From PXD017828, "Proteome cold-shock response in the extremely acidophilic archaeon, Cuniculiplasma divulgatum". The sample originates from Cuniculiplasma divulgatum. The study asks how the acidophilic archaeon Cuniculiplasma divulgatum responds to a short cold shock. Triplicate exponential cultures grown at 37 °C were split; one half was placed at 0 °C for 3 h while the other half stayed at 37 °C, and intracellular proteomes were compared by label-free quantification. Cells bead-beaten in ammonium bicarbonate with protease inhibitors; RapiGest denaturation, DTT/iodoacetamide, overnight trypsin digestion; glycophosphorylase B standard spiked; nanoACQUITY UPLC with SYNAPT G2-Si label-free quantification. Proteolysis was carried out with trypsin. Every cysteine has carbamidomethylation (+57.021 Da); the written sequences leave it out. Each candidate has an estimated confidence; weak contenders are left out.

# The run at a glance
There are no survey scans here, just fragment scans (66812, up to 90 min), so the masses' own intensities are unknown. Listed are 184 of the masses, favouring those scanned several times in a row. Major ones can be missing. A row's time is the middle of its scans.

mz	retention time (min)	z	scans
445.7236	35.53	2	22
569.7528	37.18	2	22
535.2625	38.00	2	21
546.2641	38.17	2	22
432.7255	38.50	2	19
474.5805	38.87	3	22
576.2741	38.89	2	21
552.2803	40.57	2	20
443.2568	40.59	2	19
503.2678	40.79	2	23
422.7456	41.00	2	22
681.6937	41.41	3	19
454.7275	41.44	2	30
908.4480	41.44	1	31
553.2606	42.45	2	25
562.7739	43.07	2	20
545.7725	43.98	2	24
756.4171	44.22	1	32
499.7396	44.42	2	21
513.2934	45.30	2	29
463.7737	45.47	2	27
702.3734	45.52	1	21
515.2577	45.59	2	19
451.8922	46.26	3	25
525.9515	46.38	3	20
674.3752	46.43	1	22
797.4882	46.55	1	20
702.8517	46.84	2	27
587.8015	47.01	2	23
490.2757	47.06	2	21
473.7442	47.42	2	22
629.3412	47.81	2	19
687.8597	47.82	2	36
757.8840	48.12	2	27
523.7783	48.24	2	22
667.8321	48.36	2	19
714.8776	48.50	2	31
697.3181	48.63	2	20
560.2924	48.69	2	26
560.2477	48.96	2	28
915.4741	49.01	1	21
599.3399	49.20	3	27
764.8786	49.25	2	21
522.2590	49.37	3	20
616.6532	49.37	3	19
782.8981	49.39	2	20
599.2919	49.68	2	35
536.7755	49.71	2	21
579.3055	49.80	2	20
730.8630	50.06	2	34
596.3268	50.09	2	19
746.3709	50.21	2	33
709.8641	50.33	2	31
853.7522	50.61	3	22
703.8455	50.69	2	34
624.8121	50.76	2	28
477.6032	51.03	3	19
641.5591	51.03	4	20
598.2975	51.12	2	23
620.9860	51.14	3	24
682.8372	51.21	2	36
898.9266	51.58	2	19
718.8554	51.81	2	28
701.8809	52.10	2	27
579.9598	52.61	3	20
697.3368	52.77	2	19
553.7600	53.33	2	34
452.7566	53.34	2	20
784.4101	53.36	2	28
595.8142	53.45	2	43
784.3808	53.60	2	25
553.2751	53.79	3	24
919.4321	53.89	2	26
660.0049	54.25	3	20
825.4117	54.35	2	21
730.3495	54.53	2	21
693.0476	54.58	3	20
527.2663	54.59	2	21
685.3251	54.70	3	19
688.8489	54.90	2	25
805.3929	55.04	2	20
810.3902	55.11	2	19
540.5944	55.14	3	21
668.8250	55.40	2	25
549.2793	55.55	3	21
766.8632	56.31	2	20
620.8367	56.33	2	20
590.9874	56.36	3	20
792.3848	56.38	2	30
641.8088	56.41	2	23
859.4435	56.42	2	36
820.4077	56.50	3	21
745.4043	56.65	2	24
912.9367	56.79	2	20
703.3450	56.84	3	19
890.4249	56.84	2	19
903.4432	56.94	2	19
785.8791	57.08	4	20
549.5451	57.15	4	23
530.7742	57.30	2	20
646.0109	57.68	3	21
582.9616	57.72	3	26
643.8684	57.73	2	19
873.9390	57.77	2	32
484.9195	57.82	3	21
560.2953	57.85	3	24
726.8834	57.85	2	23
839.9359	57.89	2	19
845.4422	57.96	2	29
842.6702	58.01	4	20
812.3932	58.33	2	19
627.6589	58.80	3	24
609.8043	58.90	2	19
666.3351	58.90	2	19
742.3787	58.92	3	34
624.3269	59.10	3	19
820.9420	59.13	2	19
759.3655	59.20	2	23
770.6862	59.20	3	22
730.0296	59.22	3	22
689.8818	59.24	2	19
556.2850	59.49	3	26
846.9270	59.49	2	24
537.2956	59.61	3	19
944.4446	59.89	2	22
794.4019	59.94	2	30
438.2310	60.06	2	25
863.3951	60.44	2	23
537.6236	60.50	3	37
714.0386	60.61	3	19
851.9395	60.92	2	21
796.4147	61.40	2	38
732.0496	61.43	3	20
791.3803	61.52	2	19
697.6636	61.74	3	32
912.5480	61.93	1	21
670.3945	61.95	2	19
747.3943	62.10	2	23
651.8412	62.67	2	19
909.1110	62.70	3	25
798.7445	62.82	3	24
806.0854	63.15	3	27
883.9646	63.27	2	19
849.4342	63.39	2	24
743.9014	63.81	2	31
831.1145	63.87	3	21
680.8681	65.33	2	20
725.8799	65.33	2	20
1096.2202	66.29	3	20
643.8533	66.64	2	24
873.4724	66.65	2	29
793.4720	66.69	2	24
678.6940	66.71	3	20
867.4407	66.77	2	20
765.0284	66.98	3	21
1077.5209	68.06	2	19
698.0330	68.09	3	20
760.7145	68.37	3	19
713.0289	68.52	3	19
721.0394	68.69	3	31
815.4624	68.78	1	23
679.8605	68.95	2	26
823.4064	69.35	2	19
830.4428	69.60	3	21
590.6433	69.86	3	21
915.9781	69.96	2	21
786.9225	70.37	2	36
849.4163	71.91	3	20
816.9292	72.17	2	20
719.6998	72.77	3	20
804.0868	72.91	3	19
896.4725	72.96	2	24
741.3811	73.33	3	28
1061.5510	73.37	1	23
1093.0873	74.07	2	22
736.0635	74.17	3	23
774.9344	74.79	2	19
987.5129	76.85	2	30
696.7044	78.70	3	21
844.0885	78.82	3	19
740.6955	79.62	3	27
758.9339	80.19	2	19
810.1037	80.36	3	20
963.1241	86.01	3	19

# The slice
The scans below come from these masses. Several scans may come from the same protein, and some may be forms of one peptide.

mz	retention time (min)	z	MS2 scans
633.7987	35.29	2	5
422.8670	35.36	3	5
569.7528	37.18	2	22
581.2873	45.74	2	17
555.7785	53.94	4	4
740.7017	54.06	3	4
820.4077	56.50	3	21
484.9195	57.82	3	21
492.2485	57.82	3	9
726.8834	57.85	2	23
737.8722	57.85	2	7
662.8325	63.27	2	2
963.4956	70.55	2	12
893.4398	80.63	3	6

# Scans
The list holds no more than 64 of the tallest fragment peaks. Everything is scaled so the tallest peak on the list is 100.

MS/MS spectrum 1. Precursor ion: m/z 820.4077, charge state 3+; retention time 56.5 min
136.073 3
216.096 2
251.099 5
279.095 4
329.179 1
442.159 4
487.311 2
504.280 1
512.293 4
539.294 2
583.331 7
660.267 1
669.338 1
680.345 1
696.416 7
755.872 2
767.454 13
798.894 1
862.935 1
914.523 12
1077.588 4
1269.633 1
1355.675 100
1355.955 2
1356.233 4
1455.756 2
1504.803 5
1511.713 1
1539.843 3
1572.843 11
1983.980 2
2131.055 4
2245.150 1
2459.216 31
Assignment: SQIFSTAADGQTEVTIHVVQGDR [toss-up]
Annotation:
ion	m/z
b2	216.096
b3	329.179
y16 2+	862.935
y19	1983.980
y20	2131.055
p	2459.216

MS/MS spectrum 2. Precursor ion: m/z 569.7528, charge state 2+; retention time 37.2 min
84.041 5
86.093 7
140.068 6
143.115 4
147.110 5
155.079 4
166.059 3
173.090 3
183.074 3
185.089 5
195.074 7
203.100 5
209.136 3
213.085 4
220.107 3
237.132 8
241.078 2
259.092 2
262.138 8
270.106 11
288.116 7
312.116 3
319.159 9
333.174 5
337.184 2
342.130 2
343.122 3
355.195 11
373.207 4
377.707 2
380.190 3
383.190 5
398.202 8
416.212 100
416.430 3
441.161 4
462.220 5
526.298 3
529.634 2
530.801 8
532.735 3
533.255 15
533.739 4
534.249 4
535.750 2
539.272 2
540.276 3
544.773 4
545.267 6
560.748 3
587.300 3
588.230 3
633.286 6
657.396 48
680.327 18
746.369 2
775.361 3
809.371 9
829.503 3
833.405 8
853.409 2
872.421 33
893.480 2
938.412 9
Assignment: EAEEFAEADK [very likely]
Annotation:
ion	m/z
y1	147.110
a2	173.090
b2-H2O	183.074
y2	262.138
b3-H2O	312.116
y3	333.174
b4-H2O	441.161
y4	462.220
y5	533.255
p-H2O 2+	560.748
b5-H2O	588.230
y6	680.327
y7	809.371
y8	938.412

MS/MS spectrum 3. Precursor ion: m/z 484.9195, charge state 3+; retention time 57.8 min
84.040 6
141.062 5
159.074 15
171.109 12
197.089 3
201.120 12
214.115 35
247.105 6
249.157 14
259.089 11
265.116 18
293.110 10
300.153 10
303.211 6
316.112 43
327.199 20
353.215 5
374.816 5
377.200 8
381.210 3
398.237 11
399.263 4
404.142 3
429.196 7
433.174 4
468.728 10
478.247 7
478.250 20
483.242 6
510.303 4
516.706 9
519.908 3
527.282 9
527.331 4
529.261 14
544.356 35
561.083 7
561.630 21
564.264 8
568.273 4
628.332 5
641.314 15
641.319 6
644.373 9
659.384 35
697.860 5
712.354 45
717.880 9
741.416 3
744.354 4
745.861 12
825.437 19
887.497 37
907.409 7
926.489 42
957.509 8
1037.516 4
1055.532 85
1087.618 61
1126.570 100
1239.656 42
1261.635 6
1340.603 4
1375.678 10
Assignment: VNLAETLAYTTEK [very likely]
Annotation:
ion	m/z
b2-NH3	197.089
b2	214.115
b3	327.199
y3	377.200
b4-NH3	381.210
b4	398.237
y4	478.250
b5	527.282
b6	628.332
y5	641.314
y6	712.354
b7	741.416
y7	825.437
y8	926.489
b9-H2O	957.509
y9-H2O	1037.516
y9	1055.532
y10	1126.570
y11	1239.656

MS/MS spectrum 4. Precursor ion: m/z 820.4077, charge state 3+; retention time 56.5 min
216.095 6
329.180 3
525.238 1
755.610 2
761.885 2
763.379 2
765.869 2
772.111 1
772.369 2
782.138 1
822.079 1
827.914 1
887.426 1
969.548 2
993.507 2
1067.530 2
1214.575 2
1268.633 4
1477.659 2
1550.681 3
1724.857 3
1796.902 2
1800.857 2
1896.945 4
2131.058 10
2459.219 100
Assignment: SQIFSTAADGQTEVTIHVVQGDR [toss-up]
Annotation:
ion	m/z
b2	216.095
b3	329.180
y16	1724.857
y18	1896.945
y20	2131.058
p	2459.219

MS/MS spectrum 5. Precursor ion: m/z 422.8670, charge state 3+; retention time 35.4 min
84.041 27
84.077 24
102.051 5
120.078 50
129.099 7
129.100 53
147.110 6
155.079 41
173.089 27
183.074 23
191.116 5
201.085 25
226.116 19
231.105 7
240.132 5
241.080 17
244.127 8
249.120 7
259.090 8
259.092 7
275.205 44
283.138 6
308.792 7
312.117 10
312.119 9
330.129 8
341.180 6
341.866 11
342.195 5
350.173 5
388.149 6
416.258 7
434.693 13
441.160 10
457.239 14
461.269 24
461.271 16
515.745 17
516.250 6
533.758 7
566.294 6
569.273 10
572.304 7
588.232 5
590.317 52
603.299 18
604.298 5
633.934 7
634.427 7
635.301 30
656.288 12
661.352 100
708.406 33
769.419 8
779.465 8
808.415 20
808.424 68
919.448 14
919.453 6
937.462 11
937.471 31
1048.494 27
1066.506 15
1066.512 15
Against scan 2, this peptide measures about 128.09 Da heavier. Shared peaks include scan 2's y1. Moved by the same mass: scan 2's y3 to 461.271 (y4 here), y4 to 590.317 (y5 here), y5 to 661.352 (y6 here), y6 to 808.424 (y7 here), y7 to 937.462 (y8 here).
Assignment: EAEEFAEADKK [near certain]
Annotation:
ion	m/z
F immonium	120.078
y1	147.110
a2	173.089
b2-H2O	183.074
b2	201.085
int. EE-H2O	241.080
int. DK	244.127
int. EE	259.092
y2	275.205
b3-H2O	312.119
b3	330.129
b4-H2O	441.160
y4	461.271
y9 2+	533.758
y10 2+	569.273
y5-H2O	572.304
b5-H2O	588.232
y5	590.317
y6	661.352
y7	808.424
y8-H2O	919.453
y8	937.462
y9-H2O	1048.494
y9	1066.506

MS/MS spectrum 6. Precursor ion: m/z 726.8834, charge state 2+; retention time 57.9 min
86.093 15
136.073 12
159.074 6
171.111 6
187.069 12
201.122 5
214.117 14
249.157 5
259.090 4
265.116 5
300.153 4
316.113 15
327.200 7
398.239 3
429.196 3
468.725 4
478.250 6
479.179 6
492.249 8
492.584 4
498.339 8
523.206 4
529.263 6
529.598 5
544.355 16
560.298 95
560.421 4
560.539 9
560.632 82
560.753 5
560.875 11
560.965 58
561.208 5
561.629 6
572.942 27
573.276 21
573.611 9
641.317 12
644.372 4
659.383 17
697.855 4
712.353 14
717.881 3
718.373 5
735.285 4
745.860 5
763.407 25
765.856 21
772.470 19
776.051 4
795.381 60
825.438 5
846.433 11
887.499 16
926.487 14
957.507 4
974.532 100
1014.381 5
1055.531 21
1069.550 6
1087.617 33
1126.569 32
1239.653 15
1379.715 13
The same neutral mass as scan 3, at another charge and at about the same time. Shared peaks include scan 3's y4, y5, y6, y7, y8, y9, y10 and y11.
Assignment: VNLAETLAYTTEK [near certain]
Annotation:
ion	m/z
Y immonium	136.073
b2	214.117
b3	327.200
b4	398.239
y4	478.250
y5	641.317
y6	712.353
p-H2O 2+	717.881
p-NH3 2+	718.373
y7	825.438
y8	926.487
b9-H2O	957.507
y9	1055.531
y10	1126.569
y11	1239.653

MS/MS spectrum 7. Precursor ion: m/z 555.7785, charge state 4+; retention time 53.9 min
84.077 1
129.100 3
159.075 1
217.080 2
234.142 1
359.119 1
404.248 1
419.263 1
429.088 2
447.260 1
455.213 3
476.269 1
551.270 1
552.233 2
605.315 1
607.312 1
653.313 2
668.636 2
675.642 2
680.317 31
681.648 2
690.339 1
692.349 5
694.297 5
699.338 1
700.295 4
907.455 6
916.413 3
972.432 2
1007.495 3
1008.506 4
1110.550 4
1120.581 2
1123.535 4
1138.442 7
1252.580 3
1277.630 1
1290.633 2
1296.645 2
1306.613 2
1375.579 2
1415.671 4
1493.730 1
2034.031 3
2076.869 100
Assignment: DAIKDNDAEKIDSLSEELSK [very likely]
Annotation:
ion	m/z
a2	159.075
y2	234.142
y4	476.269
p-H2O 4+	551.270
y5	605.315
b11 2+	607.312
y6	692.349
b13-H2O 2+	699.338
b9	972.432
y9	1007.495
y18-H2O 2+	1008.506
p 2+	1110.550
y10	1120.581
b13	1415.671
y18	2034.031

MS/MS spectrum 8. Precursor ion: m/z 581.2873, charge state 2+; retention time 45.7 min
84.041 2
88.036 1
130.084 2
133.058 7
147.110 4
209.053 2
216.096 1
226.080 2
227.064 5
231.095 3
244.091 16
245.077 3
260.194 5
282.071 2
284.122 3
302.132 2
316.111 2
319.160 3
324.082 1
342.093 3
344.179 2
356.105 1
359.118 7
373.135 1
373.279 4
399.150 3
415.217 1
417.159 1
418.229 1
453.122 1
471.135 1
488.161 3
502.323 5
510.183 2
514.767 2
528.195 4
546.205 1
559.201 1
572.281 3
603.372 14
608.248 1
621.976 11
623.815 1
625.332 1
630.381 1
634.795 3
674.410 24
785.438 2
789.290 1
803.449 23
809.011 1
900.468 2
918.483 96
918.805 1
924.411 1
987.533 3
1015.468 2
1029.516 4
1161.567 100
Assignment: DQDEATELIK [near certain]
Annotation:
ion	m/z
y1	147.110
a2	216.096
b2-H2O	226.080
b2-NH3	227.064
int. TE	231.095
b2	244.091
int. DE	245.077
y2	260.194
int. EAT-H2O	284.122
int. EAT	302.132
int. DEA	316.111
b3-NH3	342.093
int. TEL	344.179
b3	359.118
int. QDE	373.135
y3	373.279
int. ATEL	415.217
int. DEAT	417.159
b4-NH3	471.135
b4	488.161
y4	502.323
y9-H2O 2+	514.767
b5	559.201
p-H2O 2+	572.281
y5	603.372
y6	674.410
y7-H2O	785.438
b7	789.290
y7	803.449
y8-H2O	900.468
y8	918.483
b9	1015.468
y9-NH3	1029.516
p	1161.567

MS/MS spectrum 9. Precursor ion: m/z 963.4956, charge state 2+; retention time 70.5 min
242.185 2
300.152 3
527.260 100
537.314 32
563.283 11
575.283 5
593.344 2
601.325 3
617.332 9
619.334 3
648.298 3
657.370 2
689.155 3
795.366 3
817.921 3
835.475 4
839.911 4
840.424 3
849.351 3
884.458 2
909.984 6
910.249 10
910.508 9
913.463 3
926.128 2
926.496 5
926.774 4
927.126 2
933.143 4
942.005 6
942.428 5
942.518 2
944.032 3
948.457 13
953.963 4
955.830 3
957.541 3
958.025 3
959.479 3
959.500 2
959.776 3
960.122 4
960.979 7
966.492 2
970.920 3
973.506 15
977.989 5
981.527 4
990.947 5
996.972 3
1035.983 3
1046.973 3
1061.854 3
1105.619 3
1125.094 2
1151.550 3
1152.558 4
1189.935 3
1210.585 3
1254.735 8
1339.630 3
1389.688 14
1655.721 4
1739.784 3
Assignment: DNVSLGMFNLQGIPPAPR [toss-up]
Annotation:
ion	m/z
y5	537.314
y8	835.475
b13	1389.688

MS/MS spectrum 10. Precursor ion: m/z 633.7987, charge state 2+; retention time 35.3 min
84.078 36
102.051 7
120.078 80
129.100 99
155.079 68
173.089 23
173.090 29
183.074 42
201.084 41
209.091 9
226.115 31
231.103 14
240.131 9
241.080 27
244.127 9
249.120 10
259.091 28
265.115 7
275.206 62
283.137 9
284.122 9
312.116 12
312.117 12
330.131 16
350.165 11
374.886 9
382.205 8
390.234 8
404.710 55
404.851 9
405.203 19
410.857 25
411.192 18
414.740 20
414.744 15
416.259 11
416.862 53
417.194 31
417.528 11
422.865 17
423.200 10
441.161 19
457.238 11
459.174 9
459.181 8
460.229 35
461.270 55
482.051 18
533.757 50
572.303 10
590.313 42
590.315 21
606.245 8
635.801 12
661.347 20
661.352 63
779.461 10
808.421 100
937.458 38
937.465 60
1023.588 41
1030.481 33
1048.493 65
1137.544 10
The same neutral mass as scan 5, at another charge and at about the same time. Shared peaks include that scan's b3, y2, y4, y5, y6, y7, y8 and y9 2+.
Assignment: EAEEFAEADKK [near certain]
Annotation:
ion	m/z
F immonium	120.078
a2	173.090
b2-H2O	183.074
b2	201.084
int. EE-H2O	241.080
int. EE	259.091
y2	275.206
b3-H2O	312.117
b3	330.131
y3	390.234
y7 2+	404.710
b4-H2O	441.161
b4	459.174
y8-H2O 2+	460.229
y4	461.270
y9 2+	533.757
y5-H2O	572.303
y5	590.315
b5	606.245
y6	661.352
y7	808.421
y8	937.465
y9-H2O	1048.493
y10	1137.544

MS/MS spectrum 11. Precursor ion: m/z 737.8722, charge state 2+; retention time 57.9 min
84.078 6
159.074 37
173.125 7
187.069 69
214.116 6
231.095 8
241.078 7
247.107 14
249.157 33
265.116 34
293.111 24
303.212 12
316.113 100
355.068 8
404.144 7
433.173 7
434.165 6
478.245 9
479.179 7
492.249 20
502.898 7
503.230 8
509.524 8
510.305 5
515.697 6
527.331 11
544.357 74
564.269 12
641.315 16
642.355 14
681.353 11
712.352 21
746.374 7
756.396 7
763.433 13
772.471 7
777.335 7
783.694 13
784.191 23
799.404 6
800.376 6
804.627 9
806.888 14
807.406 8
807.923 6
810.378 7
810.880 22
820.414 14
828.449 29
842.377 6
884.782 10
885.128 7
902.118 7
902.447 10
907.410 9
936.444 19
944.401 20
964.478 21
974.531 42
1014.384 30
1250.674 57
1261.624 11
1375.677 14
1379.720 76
Assignment: VNLAETLAYTTEK + a sodium ion in place of a proton (+21.982 Da) (site open) [toss-up]
Annotation:
ion	m/z
b2	214.116
y4	478.245
y5	641.315
y6	712.352
b7-NH3	746.374
y11	1261.624
y12	1375.677

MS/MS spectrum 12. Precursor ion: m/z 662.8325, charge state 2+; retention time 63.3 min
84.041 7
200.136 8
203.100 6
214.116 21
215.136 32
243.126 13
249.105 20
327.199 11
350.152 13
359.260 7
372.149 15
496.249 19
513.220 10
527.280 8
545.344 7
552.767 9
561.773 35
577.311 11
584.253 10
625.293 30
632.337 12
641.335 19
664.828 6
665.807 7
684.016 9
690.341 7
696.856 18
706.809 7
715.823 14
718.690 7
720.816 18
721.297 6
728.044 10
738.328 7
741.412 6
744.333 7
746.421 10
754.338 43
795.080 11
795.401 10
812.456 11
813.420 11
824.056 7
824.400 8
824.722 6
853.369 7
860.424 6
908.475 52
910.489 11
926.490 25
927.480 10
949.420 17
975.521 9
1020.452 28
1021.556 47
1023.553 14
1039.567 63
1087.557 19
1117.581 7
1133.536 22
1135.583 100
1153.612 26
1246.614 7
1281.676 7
Relative to scan 3, this peptide measures about 128.09 Da lighter. The peaks in common include that scan's b2, b3, b5 and b7. Shifted by that mass: that scan's y5 to 513.220 (y4 here), y6 to 584.253 (y5 here).
Assignment: VNLAETLAYTTE [very likely]
Annotation:
ion	m/z
b2	214.116
y2	249.105
b3	327.199
y3	350.152
y4	513.220
b5	527.280
y5	584.253
b7	741.412
b8	812.456
b9	975.521

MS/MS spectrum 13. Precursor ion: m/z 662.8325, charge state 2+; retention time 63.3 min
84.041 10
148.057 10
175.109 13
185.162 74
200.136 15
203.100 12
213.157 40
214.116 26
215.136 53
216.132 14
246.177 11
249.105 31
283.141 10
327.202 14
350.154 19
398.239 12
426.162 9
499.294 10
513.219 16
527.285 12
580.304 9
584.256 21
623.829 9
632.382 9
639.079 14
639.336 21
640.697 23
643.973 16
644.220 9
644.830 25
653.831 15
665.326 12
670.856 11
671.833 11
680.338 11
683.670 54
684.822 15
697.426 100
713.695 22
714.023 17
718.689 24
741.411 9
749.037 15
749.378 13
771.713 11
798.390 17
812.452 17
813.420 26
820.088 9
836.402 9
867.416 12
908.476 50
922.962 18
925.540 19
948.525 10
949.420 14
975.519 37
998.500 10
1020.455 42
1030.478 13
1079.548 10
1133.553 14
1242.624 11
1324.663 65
Same precursor as scan 12 and at about the same time. The peaks in common include that scan's b5, b7, b8, b9, y2, y3, y4 and y5.
Assignment: VNLAETLAYTTE [near certain]
Annotation:
ion	m/z
b2	214.116
y2	249.105
b3	327.202
y3	350.154
b4	398.239
y4	513.219
b5	527.285
y5	584.256
p-H2O 2+	653.831
b7	741.411
y7	798.390
b8	812.452
b9	975.519
p	1324.663

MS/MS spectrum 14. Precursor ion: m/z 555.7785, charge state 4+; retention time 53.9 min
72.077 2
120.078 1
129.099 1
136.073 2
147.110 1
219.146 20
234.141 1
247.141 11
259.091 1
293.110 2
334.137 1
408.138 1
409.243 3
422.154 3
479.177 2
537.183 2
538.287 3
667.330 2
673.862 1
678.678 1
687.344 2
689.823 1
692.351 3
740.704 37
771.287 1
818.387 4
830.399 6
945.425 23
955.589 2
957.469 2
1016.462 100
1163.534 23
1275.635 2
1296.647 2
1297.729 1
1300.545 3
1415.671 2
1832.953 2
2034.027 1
Same precursor as scan 7 and at about the same time. Recurring here: that scan's b13, y2, y6 and y18.
Assignment: DAIKDNDAEKIDSLSEELSK [very likely]
Annotation:
ion	m/z
y1	147.110
y2	234.141
y18 3+	678.678
y6	692.351
p 3+	740.704
y15-H2O 2+	830.399
b13	1415.671
y18	2034.027

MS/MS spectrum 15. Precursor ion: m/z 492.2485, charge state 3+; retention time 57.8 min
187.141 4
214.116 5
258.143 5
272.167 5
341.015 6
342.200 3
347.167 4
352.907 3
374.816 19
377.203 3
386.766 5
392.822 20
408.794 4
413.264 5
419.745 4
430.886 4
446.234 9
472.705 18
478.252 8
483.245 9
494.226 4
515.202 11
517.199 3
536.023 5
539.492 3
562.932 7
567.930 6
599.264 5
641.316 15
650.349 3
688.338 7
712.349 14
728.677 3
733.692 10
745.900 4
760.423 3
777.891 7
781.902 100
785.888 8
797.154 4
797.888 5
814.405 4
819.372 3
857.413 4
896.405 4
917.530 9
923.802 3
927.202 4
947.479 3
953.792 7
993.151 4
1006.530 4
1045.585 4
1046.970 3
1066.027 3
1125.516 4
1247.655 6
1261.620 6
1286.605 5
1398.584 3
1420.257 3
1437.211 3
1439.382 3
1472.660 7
Assignment: VNLAETLAYTTEK with a sodium ion in place of a proton (+21.982 Da) (unlocalised) [toss-up]
Annotation:
ion	m/z
b2	214.116
y2-H2O	258.143
y3	377.203
y4	478.252
y5	641.316
y12 2+	688.338
y6	712.349
y11	1261.620

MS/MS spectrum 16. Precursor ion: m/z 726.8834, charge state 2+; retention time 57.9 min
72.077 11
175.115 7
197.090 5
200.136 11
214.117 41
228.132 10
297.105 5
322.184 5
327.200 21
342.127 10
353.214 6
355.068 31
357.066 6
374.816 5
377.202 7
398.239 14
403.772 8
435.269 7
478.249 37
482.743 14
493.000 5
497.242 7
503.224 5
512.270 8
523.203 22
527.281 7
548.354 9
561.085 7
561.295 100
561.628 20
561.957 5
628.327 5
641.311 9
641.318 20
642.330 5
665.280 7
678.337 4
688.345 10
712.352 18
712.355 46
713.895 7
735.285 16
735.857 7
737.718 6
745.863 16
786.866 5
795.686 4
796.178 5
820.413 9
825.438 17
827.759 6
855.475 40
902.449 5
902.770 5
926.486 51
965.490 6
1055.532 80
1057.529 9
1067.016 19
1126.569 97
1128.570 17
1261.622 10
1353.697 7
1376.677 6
Same precursor as scan 6 and at about the same time. The peaks in common include that scan's b4, y4, y5, y6, y7, y8, y9 and y10.
Assignment: VNLAETLAYTTEK [near certain]
Annotation:
ion	m/z
b2-NH3	197.090
b2	214.117
int. NL	228.132
b3	327.200
y3	377.202
b4	398.239
y4	478.249
b5	527.281
b6	628.327
y5	641.311
y6	712.352
y7	825.438
y8	926.486
y9	1055.532
y10	1126.569
y12	1353.697

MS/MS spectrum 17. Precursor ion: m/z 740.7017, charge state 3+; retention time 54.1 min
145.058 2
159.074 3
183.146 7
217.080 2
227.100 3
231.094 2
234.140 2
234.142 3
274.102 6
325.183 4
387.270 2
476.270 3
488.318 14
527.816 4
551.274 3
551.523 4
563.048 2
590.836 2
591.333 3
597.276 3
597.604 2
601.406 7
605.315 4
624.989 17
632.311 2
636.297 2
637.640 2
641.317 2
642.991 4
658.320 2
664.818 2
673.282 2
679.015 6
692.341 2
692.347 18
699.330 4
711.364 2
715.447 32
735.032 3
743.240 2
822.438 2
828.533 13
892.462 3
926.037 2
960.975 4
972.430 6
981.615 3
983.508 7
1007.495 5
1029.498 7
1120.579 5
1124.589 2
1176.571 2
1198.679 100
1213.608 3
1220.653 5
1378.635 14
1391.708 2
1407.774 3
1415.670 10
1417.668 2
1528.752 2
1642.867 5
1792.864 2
Same neutral mass as scan 7, at another charge and at about the same time. Recurring here: scan 7's b9, b13, y2, y4, y5, y6, y9 and y10.
Assignment: DAIKDNDAEKIDSLSEELSK [near certain]
Annotation:
ion	m/z
a2	159.074
y2	234.142
y4	476.270
y5	605.315
b12 2+	664.818
y6	692.347
b13-H2O 2+	699.330
p-NH3 3+	735.032
y8	892.462
y17 2+	960.975
b9	972.430
y9	1007.495
y10	1120.579
b11	1213.608
b13	1415.670
b14	1528.752
y16	1792.864

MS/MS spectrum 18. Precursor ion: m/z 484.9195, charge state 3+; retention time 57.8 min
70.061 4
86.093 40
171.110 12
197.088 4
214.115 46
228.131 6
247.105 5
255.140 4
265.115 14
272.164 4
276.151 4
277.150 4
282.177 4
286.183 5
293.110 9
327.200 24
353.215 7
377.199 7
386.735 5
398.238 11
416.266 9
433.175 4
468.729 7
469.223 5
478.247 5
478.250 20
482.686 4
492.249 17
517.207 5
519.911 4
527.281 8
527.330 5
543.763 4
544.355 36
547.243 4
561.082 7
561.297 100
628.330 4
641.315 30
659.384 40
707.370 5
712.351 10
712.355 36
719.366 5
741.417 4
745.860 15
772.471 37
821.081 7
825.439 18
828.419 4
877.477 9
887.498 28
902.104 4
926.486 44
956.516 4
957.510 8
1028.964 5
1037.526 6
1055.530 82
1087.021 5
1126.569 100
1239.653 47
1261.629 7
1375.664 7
The same precursor as scan 3 and at about the same time. Shared peaks include scan 3's y4, y5, y6, y7, y8, y9, y10 and y11.
Assignment: VNLAETLAYTTEK [very likely]
Annotation:
ion	m/z
b2	214.115
y2	276.151
b3	327.200
y3	377.199
b4	398.238
y4	478.250
b5	527.281
b6	628.330
y5	641.315
y6	712.351
b7	741.417
y7	825.439
y8	926.486
b9-H2O	957.510
y9-H2O	1037.526
y9	1055.530
y10	1126.569
y11	1239.653

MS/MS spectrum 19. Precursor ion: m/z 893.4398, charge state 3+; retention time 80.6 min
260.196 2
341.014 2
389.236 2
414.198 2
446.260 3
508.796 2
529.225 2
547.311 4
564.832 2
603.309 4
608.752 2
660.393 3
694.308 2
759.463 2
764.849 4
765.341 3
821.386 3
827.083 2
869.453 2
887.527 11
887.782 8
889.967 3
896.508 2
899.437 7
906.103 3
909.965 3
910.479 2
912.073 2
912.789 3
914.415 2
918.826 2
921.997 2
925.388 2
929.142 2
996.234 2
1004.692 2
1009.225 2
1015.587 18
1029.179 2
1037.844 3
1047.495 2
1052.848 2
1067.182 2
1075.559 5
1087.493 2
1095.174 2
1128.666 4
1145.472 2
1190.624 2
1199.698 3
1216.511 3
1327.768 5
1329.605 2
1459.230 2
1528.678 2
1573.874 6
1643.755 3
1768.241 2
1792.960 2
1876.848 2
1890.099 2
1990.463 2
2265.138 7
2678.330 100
Assignment: none found

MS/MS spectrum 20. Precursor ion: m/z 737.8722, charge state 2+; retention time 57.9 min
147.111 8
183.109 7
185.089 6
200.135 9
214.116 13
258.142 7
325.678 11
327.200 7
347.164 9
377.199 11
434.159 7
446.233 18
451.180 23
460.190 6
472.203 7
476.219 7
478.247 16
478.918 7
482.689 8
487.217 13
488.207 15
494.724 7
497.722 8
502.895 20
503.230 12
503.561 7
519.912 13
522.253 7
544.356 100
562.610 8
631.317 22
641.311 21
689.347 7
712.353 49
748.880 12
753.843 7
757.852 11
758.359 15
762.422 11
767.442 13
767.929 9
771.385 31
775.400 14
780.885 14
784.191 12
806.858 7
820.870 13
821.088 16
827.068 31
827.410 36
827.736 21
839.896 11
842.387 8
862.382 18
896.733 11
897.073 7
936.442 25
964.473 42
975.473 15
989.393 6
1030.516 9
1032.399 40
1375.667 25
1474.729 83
Compared with scan 6, the neutral mass is about 21.98 Da heavier. Recurring here: that scan's b2, b3, y4, y5 and y6.
Assignment: VNLAETLAYTTEK, carrying a sodium ion in place of a proton (+21.982 Da) at an undetermined site [very likely]
Annotation:
ion	m/z
y1	147.111
b2	214.116
y2-H2O	258.142
b3	327.200
y3	377.199
y4	478.247
y11 2+	631.317
y5	641.311
y6	712.353
y12	1375.667
p	1474.729

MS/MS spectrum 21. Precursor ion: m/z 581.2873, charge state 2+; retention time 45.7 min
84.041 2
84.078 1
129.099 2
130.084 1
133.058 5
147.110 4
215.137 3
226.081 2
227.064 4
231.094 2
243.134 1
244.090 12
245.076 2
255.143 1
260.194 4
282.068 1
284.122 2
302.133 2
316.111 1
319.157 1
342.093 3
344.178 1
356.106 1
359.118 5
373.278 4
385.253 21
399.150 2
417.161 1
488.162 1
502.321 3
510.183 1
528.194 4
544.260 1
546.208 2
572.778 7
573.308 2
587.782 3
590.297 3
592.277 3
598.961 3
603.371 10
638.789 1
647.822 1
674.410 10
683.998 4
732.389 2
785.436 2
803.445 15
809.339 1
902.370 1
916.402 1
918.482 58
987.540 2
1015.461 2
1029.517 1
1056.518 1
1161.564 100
The same precursor as scan 8 and at about the same time. The peaks in common include that scan's y1, y2, y3, y4, y5, y6, y7 and y8.
Assignment: DQDEATELIK [near certain]
Annotation:
ion	m/z
y1	147.110
int. EL-CO	215.137
b2-H2O	226.081
b2-NH3	227.064
int. TE	231.094
int. EL	243.134
b2	244.090
int. DE	245.076
y2	260.194
int. EAT-H2O	284.122
int. EAT	302.133
int. DEA	316.111
b3-NH3	342.093
int. TEL	344.178
b3	359.118
y3	373.278
int. DEAT	417.161
b4	488.162
y4	502.321
p-NH3 2+	572.778
y5	603.371
y6	674.410
y7-H2O	785.436
y7	803.445
b8	902.370
y8	918.482
b9	1015.461
y9-NH3	1029.517
p	1161.564

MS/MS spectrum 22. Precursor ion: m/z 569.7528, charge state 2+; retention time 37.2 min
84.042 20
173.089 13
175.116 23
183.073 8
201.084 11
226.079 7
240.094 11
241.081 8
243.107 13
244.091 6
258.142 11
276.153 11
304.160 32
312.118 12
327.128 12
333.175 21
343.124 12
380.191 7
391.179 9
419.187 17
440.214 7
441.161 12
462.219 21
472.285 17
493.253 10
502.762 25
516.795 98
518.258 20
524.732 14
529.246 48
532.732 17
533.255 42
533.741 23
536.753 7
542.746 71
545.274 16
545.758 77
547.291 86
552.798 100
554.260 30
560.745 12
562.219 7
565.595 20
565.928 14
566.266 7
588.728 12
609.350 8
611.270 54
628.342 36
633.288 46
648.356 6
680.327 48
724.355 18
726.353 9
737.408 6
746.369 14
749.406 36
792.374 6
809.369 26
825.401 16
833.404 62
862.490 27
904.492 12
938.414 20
The same precursor as scan 2 and at about the same time. Shared peaks include that scan's y3, y4, y5, y6, y7 and y8.
Assignment: EAEEFAEADK [very likely]
Annotation:
ion	m/z
a2	173.089
b2-H2O	183.073
b2	201.084
b3-H2O	312.118
y3	333.175
b4-H2O	441.161
y4	462.219
y5	533.255
p-H2O 2+	560.745
y6	680.327
y7	809.369
y8	938.414

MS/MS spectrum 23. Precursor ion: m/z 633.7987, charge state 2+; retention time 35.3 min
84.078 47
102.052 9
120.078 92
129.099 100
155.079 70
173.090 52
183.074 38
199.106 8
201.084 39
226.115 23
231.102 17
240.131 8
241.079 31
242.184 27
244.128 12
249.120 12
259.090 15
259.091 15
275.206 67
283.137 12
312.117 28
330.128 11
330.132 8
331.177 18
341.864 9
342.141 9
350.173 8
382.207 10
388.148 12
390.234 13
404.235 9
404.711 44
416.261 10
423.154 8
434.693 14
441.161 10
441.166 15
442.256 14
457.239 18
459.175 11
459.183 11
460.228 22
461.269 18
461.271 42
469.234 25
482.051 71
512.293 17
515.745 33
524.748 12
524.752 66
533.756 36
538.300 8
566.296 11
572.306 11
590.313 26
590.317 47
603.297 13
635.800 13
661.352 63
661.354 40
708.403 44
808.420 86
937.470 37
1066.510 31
The same precursor as scan 10 and at about the same time. Shared peaks include scan 10's y3, y4, y5, y6, y7, y7 2+, y8 and y9 2+.
Assignment: EAEEFAEADKK [near certain]
Annotation:
ion	m/z
a2	173.090
b2-H2O	183.074
b2	201.084
int. DK	244.128
int. EE	259.091
y2	275.206
b3-H2O	312.117
b3	330.128
y6 2+	331.177
y3	390.234
y7 2+	404.711
b4-H2O	441.161
b4	459.175
y8-H2O 2+	460.228
y4	461.271
y8 2+	469.234
y9-H2O 2+	524.752
y9 2+	533.756
y5-H2O	572.306
y5	590.313
y6	661.352
y7	808.420
y8	937.470
y9	1066.510

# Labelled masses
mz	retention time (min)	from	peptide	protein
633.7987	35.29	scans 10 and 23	EAEEFAEADKK	dnaK
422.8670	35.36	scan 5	EAEEFAEADKK	dnaK
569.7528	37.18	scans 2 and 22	EAEEFAEADK	dnaK
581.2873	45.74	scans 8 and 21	DQDEATELIK	dnaK
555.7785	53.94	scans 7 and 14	DAIKDNDAEKIDSLSEELSK	dnaK
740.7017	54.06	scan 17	DAIKDNDAEKIDSLSEELSK	dnaK
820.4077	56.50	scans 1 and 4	SQIFSTAADGQTEVTIHVVQGDR (uncertain)	dnaK, if the peptide is right
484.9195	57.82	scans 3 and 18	VNLAETLAYTTEK	dnaK
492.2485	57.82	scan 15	VNLAETLAYTTEK, carrying a sodium ion in place of a proton (+21.982 Da) at an undetermined site (only a guess)	dnaK, if the peptide is right
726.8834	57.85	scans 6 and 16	VNLAETLAYTTEK	dnaK
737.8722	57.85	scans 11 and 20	VNLAETLAYTTEK, carrying a sodium ion in place of a proton (+21.982 Da) at an undetermined site	dnaK
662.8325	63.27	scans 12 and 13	VNLAETLAYTTE	dnaK
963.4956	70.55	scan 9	DNVSLGMFNLQGIPPAPR (uncertain)	dnaK, if the peptide is right
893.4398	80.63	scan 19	not assigned	-

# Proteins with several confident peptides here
- Scans 2, 3, 5, 6, 7, 8, 10, 12, 13, 14, 16, 17, 18, 20, 21, 22 and 23: 6 peptides of Chaperone protein DnaK (dnaK, A0A1N5UXW8). These scans cover residues 494-504, 512-524, 537-546 and 550-569 of its 612 residues. Scans 1, 4, 9, 11 and 15 may belong here too.